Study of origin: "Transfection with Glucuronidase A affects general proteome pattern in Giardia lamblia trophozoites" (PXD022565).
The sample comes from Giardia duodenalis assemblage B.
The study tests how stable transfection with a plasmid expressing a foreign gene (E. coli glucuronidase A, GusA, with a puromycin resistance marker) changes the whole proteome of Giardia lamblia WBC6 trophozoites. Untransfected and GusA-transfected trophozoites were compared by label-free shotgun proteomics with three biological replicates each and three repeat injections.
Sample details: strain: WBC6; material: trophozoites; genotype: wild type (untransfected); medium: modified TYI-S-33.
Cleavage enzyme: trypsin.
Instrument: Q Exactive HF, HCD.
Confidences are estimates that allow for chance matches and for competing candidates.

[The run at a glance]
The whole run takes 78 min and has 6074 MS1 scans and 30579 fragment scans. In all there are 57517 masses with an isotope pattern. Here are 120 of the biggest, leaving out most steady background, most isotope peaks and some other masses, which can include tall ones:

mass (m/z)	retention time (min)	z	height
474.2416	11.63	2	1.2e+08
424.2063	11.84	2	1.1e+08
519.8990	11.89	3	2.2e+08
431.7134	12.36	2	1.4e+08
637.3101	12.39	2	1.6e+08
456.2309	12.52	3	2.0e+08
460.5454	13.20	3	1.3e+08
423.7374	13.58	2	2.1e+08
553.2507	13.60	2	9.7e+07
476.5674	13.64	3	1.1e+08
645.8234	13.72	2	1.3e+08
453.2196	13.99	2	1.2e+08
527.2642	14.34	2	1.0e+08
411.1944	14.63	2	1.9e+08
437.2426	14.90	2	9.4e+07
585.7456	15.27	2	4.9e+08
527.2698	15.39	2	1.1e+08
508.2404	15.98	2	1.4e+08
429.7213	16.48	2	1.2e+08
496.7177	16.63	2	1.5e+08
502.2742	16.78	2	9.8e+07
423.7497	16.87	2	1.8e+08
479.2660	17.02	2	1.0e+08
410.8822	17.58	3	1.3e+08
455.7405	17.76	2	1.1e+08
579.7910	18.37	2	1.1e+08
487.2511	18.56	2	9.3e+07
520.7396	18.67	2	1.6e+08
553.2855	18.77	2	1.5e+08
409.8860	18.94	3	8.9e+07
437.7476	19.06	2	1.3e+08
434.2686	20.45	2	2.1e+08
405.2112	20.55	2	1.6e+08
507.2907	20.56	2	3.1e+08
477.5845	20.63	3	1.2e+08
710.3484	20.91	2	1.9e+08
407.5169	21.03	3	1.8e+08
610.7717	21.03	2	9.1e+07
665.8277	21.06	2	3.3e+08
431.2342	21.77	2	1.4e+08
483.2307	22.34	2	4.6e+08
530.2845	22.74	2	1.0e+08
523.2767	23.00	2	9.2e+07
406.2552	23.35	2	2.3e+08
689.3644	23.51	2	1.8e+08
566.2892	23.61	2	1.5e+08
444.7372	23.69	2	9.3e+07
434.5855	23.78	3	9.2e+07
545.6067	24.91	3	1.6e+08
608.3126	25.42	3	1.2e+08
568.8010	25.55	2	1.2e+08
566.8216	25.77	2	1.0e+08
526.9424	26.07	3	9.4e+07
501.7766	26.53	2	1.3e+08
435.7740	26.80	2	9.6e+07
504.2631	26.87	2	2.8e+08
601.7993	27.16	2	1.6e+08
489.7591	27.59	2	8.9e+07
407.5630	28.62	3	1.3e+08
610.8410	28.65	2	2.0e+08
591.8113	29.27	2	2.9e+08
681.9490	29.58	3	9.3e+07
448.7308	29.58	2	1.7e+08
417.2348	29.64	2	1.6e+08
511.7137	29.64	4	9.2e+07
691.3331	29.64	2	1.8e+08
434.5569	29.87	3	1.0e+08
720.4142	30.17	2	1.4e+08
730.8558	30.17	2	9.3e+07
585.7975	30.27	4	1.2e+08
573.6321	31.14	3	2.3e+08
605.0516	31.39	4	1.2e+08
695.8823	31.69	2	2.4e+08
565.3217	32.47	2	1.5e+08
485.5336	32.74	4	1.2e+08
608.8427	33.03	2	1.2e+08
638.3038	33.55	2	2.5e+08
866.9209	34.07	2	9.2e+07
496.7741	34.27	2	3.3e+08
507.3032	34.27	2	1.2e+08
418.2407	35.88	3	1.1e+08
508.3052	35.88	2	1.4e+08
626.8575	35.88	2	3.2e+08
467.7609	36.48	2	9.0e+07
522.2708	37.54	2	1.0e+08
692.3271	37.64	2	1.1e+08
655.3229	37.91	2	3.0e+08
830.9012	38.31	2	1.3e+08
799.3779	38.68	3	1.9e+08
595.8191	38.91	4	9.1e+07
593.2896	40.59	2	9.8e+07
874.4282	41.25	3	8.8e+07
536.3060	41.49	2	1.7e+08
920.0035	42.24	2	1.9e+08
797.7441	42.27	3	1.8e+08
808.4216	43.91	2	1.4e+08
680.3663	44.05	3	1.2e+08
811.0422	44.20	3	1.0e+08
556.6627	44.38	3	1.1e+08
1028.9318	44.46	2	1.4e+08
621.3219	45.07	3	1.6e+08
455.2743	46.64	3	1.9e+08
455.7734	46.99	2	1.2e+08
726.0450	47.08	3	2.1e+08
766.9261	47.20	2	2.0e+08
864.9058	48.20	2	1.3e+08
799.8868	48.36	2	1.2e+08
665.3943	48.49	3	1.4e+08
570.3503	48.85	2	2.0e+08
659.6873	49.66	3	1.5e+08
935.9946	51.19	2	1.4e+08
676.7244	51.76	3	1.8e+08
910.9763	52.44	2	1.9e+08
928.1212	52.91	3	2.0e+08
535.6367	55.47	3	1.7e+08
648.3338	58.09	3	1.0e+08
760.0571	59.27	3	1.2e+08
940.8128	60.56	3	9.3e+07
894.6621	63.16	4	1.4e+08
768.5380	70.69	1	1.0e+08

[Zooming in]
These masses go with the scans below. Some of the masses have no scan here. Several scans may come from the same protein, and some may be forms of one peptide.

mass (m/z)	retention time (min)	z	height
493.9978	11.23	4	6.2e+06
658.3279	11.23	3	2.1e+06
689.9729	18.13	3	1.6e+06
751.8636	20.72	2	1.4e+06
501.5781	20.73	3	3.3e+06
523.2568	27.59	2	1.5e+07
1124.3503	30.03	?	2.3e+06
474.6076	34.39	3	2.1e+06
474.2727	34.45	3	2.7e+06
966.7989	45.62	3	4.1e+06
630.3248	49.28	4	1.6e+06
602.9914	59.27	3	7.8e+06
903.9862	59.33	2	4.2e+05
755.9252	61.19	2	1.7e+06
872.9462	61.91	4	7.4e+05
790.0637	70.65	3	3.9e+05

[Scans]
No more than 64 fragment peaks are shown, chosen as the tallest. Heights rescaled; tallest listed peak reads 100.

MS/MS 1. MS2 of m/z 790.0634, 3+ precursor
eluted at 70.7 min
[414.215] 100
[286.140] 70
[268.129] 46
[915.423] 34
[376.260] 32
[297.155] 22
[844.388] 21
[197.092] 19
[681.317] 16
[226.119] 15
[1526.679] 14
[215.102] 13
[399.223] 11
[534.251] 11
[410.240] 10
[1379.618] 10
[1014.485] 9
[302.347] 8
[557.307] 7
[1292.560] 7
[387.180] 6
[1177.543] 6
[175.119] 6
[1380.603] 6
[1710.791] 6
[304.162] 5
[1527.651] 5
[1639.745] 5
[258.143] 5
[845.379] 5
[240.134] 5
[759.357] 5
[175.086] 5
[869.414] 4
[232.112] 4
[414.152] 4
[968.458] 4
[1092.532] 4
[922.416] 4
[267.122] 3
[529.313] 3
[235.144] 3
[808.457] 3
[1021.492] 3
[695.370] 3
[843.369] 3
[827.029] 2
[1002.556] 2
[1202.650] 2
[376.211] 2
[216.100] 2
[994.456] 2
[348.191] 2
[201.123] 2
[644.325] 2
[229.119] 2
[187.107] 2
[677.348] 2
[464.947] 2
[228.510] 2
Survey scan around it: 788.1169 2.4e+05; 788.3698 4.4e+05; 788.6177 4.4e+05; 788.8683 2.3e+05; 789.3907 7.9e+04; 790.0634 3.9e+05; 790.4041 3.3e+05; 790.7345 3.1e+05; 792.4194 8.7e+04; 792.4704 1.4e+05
Matched peaks: no assignments
Suggested sequence: no confident match

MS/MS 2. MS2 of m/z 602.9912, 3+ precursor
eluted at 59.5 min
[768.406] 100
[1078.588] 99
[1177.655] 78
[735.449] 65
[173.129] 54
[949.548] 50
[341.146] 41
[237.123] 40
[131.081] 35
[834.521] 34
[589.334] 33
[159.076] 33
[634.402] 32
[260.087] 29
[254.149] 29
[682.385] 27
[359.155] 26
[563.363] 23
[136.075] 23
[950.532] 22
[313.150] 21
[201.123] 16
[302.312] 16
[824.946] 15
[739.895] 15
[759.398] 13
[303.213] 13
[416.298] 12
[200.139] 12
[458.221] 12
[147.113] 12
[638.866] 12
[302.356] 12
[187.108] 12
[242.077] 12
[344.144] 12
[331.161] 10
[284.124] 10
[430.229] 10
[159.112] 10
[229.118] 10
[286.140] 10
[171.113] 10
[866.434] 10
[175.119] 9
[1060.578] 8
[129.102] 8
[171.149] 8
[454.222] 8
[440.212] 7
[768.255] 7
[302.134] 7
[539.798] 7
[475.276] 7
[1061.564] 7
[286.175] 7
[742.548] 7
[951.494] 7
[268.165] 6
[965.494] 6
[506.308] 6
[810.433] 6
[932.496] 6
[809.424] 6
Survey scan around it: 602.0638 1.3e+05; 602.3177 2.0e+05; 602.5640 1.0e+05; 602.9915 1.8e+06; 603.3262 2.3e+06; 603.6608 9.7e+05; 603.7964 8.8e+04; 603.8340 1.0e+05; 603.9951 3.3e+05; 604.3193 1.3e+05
Matched peaks:
y1	147.11
y2	303.21
y3	416.30
y4	563.36
y5	634.40
y6	735.45
y7	834.52
y8	949.55
y8++	475.28
y9	1078.59
y9++	539.80
y10	1177.66
y10++	589.33
y11++	638.87
y12++	682.39
y13++	739.90
y14++	768.41
y15++	824.95
b2	159.08
y1-H2O	129.10
y3-NH3++	200.14
y9-H2O	1060.58
y9-NH3	1061.56
y14-H2O++	759.40
b3-H2O	254.15
a2	131.08
int(SV-CO)	159.11
int(IG)	171.11
int(SI-CO)	173.13
int(SV)	187.11
int(SI)	201.12
int(VE)	229.12
int(GDS-H2O)	242.08
int(GDS)	260.09
int(SVV-H2O)	268.17
int(DSV-H2O)	284.12
int(IGD)	286.14
int(SVV)	286.18
int(DSV)	302.13
int(VED)	344.14
int(GDSV)	359.16
Suggested sequence: ASIGDSVVEDVTAFLRK [secure, 99%]

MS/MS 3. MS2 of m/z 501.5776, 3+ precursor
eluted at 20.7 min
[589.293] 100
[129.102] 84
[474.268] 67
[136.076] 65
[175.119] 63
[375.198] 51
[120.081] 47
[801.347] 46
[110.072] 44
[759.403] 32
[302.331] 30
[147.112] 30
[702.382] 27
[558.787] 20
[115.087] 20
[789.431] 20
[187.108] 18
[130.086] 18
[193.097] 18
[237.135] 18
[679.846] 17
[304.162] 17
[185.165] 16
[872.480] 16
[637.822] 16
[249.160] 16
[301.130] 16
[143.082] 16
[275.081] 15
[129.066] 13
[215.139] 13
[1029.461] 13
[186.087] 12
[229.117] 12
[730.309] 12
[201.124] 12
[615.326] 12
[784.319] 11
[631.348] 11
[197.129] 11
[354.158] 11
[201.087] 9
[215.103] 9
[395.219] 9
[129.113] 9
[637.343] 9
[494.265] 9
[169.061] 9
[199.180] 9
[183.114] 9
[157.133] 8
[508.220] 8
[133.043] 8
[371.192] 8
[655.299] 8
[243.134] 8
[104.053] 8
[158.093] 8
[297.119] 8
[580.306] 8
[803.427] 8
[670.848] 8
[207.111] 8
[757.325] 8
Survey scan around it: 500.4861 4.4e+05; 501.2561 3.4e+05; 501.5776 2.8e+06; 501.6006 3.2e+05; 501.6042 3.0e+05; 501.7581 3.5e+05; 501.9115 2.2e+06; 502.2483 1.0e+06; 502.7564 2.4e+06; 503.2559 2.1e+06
Matched peaks:
y1	175.12
y2	304.16
y3	375.20
y4	474.27
y5	589.29
y6	702.38
y10++	580.31
y11++	637.82
b6	730.31
b7	801.35
b9	1029.46
y1-NH3	158.09
b7-NH3	784.32
Imm-R	129.11
Suggested sequence: NNDRETALDVAER [secure, 99%]

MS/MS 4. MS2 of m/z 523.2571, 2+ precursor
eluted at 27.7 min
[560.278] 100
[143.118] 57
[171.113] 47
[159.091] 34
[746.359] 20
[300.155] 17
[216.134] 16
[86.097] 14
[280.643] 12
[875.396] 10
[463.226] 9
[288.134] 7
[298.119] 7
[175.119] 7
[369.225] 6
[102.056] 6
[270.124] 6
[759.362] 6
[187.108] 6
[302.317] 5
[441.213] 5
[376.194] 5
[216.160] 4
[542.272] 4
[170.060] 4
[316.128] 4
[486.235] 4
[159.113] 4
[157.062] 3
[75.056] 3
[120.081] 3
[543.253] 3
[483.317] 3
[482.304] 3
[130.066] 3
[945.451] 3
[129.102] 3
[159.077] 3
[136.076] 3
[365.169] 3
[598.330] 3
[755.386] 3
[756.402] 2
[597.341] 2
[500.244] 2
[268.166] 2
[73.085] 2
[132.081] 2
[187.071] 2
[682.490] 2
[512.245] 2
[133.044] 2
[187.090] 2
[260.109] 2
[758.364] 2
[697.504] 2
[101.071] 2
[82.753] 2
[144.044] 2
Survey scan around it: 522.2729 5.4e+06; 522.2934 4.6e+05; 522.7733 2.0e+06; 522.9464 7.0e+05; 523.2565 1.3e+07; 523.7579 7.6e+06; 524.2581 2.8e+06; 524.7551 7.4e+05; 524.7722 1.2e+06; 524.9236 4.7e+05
Matched peaks:
y1	175.12
y4	376.19
y5	463.23
y6	560.28
y6++	280.64
y7	746.36
y8	875.40
b2	171.11
b3	300.16
b4	486.24
y6-H2O	542.27
y6-NH3	543.25
y7-NH3++	365.17
a2	143.12
int(EW-CO)	288.13
int(EW-H2O)	298.12
int(EW)	316.13
Imm-L/I	86.10
Imm-E	102.06
Imm-W	159.09
Suggested sequence: GIEWPSGGSR [secure, 99%]

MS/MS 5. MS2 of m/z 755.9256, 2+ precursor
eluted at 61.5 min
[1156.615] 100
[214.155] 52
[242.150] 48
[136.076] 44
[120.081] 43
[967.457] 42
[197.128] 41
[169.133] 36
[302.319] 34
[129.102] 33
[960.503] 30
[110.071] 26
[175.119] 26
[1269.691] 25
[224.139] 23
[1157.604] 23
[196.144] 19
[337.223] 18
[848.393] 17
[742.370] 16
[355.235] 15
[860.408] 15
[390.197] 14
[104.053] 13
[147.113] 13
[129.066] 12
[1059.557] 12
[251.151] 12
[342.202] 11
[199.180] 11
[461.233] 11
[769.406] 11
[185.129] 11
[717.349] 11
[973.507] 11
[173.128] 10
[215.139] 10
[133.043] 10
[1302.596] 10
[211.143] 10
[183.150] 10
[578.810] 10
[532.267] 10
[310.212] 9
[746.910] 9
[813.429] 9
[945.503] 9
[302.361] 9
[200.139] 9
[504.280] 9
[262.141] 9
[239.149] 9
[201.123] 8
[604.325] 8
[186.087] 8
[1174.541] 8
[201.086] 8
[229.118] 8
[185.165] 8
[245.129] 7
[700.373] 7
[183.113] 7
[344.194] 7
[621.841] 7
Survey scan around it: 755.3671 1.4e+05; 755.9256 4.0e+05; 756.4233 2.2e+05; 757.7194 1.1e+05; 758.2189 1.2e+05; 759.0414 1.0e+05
Matched peaks:
y1	175.12
y6	813.43
y7	960.50
y8	1059.56
y9	1156.62
y9++	578.81
y10	1269.69
b2	242.15
b3	355.24
b2-H2O	224.14
b3-H2O	337.22
a2	214.16
parent-H2O++	746.91
int(PV-CO)	169.13
int(LP-CO)	183.15
int(PV)	197.13
int(LP)	211.14
int(LPV)	310.21
int(PVF)	344.19
Imm-F	120.08
Imm-Y	136.08
Suggested sequence: QILPVFNLFYTR [secure, 99%]

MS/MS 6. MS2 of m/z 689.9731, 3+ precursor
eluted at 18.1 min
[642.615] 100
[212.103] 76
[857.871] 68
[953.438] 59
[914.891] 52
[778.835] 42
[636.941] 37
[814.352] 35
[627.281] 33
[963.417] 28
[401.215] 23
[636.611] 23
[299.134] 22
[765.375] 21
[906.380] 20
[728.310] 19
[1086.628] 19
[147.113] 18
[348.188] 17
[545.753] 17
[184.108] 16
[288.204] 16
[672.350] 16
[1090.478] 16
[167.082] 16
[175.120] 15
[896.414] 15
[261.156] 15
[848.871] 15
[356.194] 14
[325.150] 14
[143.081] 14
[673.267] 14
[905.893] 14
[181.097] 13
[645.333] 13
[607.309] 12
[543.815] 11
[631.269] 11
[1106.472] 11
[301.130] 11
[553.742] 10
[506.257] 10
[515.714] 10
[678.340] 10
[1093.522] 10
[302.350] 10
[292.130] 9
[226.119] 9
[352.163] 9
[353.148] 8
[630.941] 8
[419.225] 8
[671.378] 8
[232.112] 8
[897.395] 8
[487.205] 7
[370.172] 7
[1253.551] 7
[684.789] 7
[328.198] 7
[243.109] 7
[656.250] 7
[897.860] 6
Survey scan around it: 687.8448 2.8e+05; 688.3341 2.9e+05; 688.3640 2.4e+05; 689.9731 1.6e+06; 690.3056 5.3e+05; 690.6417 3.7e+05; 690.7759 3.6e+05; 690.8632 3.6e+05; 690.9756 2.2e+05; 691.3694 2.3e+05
Matched peaks:
y1	147.11
y2	261.16
y3	348.19
y4	419.23
y5	506.26
y6	607.31
y7	678.34
y8	765.38
y9	896.41
y10	953.44
y11++	545.75
y12	1253.55
y12++	627.28
y13++	684.79
y14++	728.31
y15++	778.84
y16++	814.35
y17++	857.87
y18++	914.89
y19++	963.42
y19+++	642.62
b2	143.08
y4-H2O	401.22
y17-H2O++	848.87
y18-H2O++	905.89
y18-NH3++	906.38
int(PN-CO)	184.11
int(PN)	212.10
int(PNS)	299.13
int(YH)	301.13
int(APNS)	370.17
Suggested sequence: AAPNSATSDYHGMSATSASNK [secure, 99%]

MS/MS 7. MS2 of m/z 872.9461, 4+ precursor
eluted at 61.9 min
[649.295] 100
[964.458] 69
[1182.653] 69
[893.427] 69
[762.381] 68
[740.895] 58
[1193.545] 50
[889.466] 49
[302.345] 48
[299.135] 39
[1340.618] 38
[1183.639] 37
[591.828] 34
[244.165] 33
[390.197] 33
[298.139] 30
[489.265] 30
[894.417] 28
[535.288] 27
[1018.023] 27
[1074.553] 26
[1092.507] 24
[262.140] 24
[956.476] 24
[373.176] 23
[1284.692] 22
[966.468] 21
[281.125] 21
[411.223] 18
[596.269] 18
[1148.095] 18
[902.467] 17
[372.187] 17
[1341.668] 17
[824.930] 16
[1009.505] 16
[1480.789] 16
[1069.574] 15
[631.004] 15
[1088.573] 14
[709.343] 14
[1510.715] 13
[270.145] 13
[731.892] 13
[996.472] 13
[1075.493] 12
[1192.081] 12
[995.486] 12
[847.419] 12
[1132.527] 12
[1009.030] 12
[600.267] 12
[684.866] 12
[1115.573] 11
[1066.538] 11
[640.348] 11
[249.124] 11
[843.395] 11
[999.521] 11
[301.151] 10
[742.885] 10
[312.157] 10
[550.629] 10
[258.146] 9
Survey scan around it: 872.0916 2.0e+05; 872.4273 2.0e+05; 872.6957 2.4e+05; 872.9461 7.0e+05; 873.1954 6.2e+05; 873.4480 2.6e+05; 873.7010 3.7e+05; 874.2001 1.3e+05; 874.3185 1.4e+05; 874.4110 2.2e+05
Matched peaks:
y2	262.14
y3	390.20
y4	489.27
y5	649.30
y6	762.38
y7	893.43
y8	964.46
y9	1092.51
y10	1193.55
y11	1340.62
y13	1510.72
b9	1069.57
b9++	535.29
b10	1182.65
b10++	591.83
b11++	640.35
b13	1480.79
b13++	740.90
b15++	824.93
b16++	889.47
b17+++	631.00
b19++	1018.02
b20++	1074.55
b21++	1148.10
y3-H2O	372.19
y3-NH3	373.18
y9-NH3	1075.49
y15-NH3++	847.42
y18-H2O++	995.49
b13-H2O++	731.89
b19-H2O++	1009.03
b19-NH3++	1009.51
int(FT)	249.12
int(LSG)	258.15
int(PSN-H2O)	281.13
int(PAE)	298.14
int(PSN)	299.14
int(TQA)	301.15
int(PAEL)	411.22
int(PSNPAE)	596.27
Suggested sequence: LIKDLHYDALPSNPAELSGLFTQAMLC(+57.02)VQDK selected as M+1 [secure, 99%]

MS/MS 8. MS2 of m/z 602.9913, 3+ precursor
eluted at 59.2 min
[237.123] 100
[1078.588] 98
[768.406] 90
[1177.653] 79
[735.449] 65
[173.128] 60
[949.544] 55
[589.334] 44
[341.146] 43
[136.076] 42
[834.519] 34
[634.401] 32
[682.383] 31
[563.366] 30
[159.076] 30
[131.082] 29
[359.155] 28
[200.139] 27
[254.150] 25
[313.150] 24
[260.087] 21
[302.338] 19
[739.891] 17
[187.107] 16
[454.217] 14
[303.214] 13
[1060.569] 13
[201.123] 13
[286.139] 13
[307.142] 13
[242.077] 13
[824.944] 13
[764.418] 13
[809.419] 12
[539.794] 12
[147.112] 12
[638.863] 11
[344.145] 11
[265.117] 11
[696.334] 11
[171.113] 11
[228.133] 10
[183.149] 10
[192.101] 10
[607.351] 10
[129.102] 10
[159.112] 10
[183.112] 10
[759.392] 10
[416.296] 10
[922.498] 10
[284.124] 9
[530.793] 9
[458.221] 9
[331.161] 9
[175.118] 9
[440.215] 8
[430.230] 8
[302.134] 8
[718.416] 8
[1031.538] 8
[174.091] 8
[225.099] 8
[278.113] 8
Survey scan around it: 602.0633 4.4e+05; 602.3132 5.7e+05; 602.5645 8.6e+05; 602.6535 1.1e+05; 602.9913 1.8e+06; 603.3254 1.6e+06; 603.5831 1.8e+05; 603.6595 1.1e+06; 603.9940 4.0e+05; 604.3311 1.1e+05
The same precursor as scan 2 and at about the same time. Recurring here: that scan's y9++, y10, y10++, y11++, y12++, y13++, y14++ and y15++.
Matched peaks:
y1	147.11
y2	303.21
y3	416.30
y4	563.37
y5	634.40
y6	735.45
y7	834.52
y8	949.54
y9	1078.59
y9++	539.79
y10	1177.65
y10++	589.33
y11++	638.86
y12++	682.38
y13++	739.89
y14++	768.41
y15++	824.94
b2	159.08
y1-H2O	129.10
y3-NH3++	200.14
y6-NH3	718.42
y9-H2O	1060.57
y9-H2O++	530.79
y14-H2O++	759.39
b3-H2O	254.15
a2	131.08
int(SV-CO)	159.11
int(IG)	171.11
int(SI-CO)	173.13
int(SI-H2O)	183.11
int(SV)	187.11
int(SI)	201.12
int(GDS-H2O)	242.08
int(GDS)	260.09
int(DSV-H2O)	284.12
int(IGD)	286.14
int(DSV)	302.13
int(VED)	344.15
int(GDSV)	359.16
Suggested sequence: ASIGDSVVEDVTAFLRK [secure, 99%]

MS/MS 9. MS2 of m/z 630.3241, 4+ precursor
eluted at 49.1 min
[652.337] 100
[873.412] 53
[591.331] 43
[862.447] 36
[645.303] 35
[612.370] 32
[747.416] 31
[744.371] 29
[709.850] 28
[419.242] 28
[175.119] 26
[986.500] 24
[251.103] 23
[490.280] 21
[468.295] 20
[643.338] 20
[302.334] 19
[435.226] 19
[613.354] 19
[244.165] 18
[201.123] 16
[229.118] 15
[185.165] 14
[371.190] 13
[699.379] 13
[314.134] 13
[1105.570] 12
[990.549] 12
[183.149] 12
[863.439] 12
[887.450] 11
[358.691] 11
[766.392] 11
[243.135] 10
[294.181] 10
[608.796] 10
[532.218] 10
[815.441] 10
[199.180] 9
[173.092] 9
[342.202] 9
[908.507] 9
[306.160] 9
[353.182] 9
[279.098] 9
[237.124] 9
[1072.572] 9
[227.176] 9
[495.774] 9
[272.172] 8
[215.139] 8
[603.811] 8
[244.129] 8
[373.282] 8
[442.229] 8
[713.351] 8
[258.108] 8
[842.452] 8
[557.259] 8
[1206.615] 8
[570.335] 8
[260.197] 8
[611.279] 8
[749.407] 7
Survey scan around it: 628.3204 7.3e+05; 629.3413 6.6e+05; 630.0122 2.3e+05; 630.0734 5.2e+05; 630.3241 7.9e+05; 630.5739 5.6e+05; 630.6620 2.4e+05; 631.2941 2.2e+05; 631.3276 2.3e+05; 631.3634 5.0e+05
Matched peaks:
y1	175.12
y2	306.16
y3	419.24
y4	490.28
y5	591.33
y7	747.42
y8	862.45
y9	990.55
y9++	495.77
y10	1105.57
y11	1206.62
y11++	603.81
y12++	652.34
y12+++	435.23
y13++	709.85
y14++	766.39
y16++	887.45
b5	532.22
b6	645.30
b7	744.37
b8	873.41
b9	986.50
y12-H2O++	643.34
int(TA)	173.09
int(LL-CO)	199.18
int(VT)	201.12
int(EL-CO)	215.14
int(LL)	227.18
int(DI)	229.12
int(EL)	243.14
int(KD)	244.13
int(DPT)	314.13
int(IVE)	342.20
int(PTDK)	442.23
int(PTDKD)	557.26
Suggested sequence: AGC(+57.02)KDIVELLDPTDKDGVTALMR selected as M+1 [secure, 99%]

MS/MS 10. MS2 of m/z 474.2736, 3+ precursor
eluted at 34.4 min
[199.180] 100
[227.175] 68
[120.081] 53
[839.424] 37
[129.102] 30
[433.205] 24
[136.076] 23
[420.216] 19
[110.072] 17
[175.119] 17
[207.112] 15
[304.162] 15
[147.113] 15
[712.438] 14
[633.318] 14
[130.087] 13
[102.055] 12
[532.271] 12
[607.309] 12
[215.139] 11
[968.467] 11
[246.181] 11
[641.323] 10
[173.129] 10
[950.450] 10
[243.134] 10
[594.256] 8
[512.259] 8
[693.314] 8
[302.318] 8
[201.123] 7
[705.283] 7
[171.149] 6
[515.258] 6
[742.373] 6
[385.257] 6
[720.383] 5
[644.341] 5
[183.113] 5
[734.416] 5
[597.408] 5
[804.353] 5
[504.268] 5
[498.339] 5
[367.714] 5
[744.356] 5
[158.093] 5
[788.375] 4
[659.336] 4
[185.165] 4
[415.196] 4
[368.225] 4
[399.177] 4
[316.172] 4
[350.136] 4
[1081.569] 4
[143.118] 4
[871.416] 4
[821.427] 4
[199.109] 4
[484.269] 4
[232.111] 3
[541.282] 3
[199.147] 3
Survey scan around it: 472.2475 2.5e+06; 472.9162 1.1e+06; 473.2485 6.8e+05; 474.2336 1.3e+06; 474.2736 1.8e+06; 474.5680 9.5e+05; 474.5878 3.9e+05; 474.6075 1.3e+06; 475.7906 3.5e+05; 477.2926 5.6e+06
Matched peaks:
y1	147.11
y2	246.18
y4	504.27
y5	641.32
y6	742.37
y7	839.42
y7++	420.22
y8	968.47
y9++	541.28
b2	227.18
y1-H2O	129.10
y1-NH3	130.09
y8-H2O	950.45
y9-H2O++	532.27
a2	199.18
int(PT)	199.11
int(LE-CO)	215.14
int(LE)	243.13
Imm-E	102.06
Imm-H	110.07
Suggested sequence: LLLLEPTHEEVK [secure, 99%]
Looks chimeric with: FGHGIFETVEER [z=3] - y1 175.12, y2 304.16, b4 399.18, y3 433.21, b5 512.26, y5 633.32, b7 788.38

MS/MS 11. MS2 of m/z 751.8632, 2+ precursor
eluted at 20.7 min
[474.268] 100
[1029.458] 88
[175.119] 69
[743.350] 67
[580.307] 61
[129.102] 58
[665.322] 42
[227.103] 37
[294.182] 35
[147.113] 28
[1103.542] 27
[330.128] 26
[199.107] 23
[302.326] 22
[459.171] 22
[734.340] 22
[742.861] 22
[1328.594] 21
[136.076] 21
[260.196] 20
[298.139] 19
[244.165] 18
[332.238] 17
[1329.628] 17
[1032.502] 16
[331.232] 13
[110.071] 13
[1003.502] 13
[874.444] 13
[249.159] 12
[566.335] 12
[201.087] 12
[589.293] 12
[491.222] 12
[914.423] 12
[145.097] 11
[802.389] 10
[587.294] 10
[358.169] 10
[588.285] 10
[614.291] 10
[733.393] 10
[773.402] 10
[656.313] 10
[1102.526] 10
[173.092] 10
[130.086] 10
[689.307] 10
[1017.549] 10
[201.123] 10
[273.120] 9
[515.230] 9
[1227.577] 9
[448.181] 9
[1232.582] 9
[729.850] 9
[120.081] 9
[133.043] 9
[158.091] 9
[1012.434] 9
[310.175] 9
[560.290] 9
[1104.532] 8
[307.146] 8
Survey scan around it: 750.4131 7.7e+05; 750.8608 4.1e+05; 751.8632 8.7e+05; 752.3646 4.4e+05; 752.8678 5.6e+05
Same neutral mass as scan 3, in a different charge state and at about the same time. Shared peaks include that scan's b9, y1, y4, y5 and y10++.
Matched peaks:
y1	175.12
y4	474.27
y5	589.29
y7	773.40
y9	1003.50
y10++	580.31
b8	914.42
b9	1029.46
b9++	515.23
b12	1328.59
y1-NH3	158.09
y3-NH3	358.17
b9-NH3	1012.43
parent-H2O++	742.86
parent-NH3++	743.35
Suggested sequence: NNDRETALDVAER [secure, 99%]

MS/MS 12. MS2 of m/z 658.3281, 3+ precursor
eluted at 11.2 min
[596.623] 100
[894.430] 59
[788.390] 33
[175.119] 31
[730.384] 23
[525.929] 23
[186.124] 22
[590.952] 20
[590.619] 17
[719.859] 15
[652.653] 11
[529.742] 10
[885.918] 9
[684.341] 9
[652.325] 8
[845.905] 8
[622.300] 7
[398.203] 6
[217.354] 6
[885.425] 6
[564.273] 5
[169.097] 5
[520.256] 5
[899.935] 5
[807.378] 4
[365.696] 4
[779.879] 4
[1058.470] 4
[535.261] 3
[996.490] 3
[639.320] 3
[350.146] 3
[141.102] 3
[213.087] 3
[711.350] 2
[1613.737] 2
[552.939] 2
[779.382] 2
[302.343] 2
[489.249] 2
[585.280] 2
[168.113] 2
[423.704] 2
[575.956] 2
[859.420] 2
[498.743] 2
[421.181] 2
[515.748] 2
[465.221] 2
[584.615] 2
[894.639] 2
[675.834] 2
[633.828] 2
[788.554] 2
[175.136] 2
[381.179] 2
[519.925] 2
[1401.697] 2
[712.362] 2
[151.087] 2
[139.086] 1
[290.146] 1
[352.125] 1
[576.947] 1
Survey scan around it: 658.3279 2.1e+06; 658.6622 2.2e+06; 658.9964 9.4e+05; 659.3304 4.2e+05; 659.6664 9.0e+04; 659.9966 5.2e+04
Matched peaks:
y1	175.12
y2	290.15
y6	730.38
y6++	365.70
y7	859.42
y8	996.49
y8++	498.74
y11++	684.34
y12++	719.86
y13++	788.39
y14++	845.91
y14+++	564.27
y15++	894.43
y15+++	596.62
y16+++	639.32
b2	186.12
b4	398.20
b5	535.26
b9++	489.25
b11++	622.30
b16++	899.94
y11-NH3++	675.83
y12-NH3++	711.35
y13-H2O++	779.38
y13-NH3++	779.88
y15-H2O++	885.43
y15-NH3++	885.92
b2-H2O	168.11
b2-NH3	169.10
b4-NH3	381.18
parent-H2O+++	652.33
parent-NH3+++	652.65
int(PD)	213.09
int(PDH)	350.15
int(PDHA)	421.18
Suggested sequence: GKPDHATNRHEPTKNDR [secure, 99%]

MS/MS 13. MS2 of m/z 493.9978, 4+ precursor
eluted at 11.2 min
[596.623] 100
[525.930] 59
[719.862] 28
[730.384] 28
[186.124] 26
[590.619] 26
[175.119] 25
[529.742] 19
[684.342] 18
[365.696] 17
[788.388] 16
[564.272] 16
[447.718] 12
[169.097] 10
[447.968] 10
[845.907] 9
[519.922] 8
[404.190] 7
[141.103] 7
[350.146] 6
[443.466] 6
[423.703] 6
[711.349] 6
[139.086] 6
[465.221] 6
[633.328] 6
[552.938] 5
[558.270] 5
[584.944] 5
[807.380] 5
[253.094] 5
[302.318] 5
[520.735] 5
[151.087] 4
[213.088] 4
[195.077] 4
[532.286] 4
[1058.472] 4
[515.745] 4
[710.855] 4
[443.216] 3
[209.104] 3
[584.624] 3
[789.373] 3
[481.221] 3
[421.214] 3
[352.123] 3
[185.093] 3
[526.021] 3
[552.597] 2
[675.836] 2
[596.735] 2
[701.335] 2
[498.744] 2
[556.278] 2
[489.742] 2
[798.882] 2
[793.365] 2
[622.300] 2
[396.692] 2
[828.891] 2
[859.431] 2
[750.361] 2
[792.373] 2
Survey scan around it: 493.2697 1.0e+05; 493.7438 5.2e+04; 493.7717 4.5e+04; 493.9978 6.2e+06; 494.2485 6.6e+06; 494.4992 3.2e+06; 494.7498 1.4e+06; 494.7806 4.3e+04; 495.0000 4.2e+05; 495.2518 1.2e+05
Same neutral mass as scan 12, at another charge and at about the same time. The peaks in common include that scan's y7, y8++, y11++, y12++, y13++, y14++, y14+++ and y15+++.
Matched peaks:
y1	175.12
y3	404.19
y4	532.29
y5	633.33
y6	730.38
y6++	365.70
y7	859.43
y8++	498.74
y11++	684.34
y12++	719.86
y13++	788.39
y13+++	525.93
y14++	845.91
y14+++	564.27
y15+++	596.62
y15++++	447.72
b2	186.12
b11++	622.30
y7-H2O++	421.21
y11-NH3++	675.84
y12-H2O++	710.86
y12-NH3++	711.35
b2-NH3	169.10
parent-NH3++++	489.74
int(PD-CO)	185.09
int(HA)	209.10
int(PD)	213.09
int(DH)	253.09
int(PDH)	350.15
y15++++ isotope	447.97
Suggested sequence: GKPDHATNRHEPTKNDR [secure, 99%]

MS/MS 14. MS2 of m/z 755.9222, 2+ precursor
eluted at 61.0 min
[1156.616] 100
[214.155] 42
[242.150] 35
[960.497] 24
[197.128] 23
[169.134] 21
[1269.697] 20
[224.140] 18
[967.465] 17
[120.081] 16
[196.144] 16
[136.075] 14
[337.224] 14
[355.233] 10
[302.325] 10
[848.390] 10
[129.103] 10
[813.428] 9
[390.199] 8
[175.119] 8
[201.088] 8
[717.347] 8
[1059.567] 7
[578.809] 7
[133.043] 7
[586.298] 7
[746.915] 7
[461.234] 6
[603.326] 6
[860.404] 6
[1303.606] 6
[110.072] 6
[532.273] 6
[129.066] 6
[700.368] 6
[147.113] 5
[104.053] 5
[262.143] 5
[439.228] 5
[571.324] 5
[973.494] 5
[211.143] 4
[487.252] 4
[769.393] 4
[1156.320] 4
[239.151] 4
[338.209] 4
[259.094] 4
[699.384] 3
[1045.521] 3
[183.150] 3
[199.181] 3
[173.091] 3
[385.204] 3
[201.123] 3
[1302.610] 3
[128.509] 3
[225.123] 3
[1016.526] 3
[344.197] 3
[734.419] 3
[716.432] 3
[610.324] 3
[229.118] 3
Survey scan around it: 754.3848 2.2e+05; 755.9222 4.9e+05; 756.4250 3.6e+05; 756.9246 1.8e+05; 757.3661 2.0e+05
The same precursor as scan 5 and at about the same time. Recurring here: scan 5's b3, y1, y6, y7, y8, y9, y9++ and y10.
Matched peaks:
y1	175.12
y3	439.23
y4	586.30
y5	699.38
y6	813.43
y7	960.50
y8	1059.57
y9	1156.62
y9++	578.81
y10	1269.70
b2	242.15
b3	355.23
b2-H2O	224.14
b2-NH3	225.12
b3-H2O	337.22
b3-NH3	338.21
a2	214.16
parent-H2O++	746.92
int(PV-CO)	169.13
int(LP-CO)	183.15
int(PV)	197.13
int(LP)	211.14
int(PVF)	344.20
int(PVFNL)	571.32
Imm-F	120.08
Imm-Y	136.08
Suggested sequence: QILPVFNLFYTR [secure, 99%]
Looks chimeric with: VRPFAEC(+57.02)LAEEIMNAAAGADK [z=3] - y1 147.11, y4 390.20, y5 461.23, y6 532.27, y9 848.39, b7 860.40, b8 973.49, b11 1302.61

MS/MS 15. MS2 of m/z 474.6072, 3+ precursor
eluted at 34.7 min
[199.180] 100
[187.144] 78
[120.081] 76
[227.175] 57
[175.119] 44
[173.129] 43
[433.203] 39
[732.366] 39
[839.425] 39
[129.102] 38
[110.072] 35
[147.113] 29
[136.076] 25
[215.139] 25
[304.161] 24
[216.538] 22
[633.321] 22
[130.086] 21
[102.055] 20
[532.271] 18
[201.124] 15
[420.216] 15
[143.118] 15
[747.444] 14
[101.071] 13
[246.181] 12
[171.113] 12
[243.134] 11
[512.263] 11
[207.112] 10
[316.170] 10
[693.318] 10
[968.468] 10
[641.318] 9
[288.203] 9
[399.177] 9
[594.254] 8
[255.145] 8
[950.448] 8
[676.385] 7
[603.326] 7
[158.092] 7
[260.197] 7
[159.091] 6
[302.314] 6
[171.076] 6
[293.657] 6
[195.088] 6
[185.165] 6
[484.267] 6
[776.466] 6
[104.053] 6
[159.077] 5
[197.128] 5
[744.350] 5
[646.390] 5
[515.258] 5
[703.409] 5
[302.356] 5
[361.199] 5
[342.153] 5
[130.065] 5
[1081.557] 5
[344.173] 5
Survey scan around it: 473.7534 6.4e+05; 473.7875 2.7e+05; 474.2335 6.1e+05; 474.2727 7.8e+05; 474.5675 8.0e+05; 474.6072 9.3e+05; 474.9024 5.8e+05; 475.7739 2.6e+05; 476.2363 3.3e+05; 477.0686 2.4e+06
Matched peaks:
y1	147.11
y2	246.18
y7	839.43
y7++	420.22
y8	968.47
y9	1081.56
b2	227.18
y1-H2O	129.10
y1-NH3	130.09
y9-H2O++	532.27
a2	199.18
int(PTHEE)	594.25
int(PTHEEV)	693.32
Imm-E	102.06
Imm-H	110.07
Suggested sequence: LLLLEPTHEEVK selected as M+1 [secure, 99%]

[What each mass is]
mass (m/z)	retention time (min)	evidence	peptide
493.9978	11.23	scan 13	GKPDHATNRHEPTKNDR
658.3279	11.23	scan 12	GKPDHATNRHEPTKNDR
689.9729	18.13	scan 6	AAPNSATSDYHGMSATSASNK
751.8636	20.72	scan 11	NNDRETALDVAER
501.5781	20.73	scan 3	NNDRETALDVAER
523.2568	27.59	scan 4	GIEWPSGGSR
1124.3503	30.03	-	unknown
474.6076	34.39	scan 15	LLLLEPTHEEVK selected as M+1
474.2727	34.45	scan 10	LLLLEPTHEEVK
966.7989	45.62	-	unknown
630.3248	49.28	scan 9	AGC(+57.02)KDIVELLDPTDKDGVTALMR selected as M+1
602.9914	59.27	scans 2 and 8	ASIGDSVVEDVTAFLRK
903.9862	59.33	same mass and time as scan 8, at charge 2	ASIGDSVVEDVTAFLRK
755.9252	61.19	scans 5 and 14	QILPVFNLFYTR
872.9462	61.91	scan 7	LIKDLHYDALPSNPAELSGLFTQAMLC(+57.02)VQDK selected as M+1
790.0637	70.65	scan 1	unknown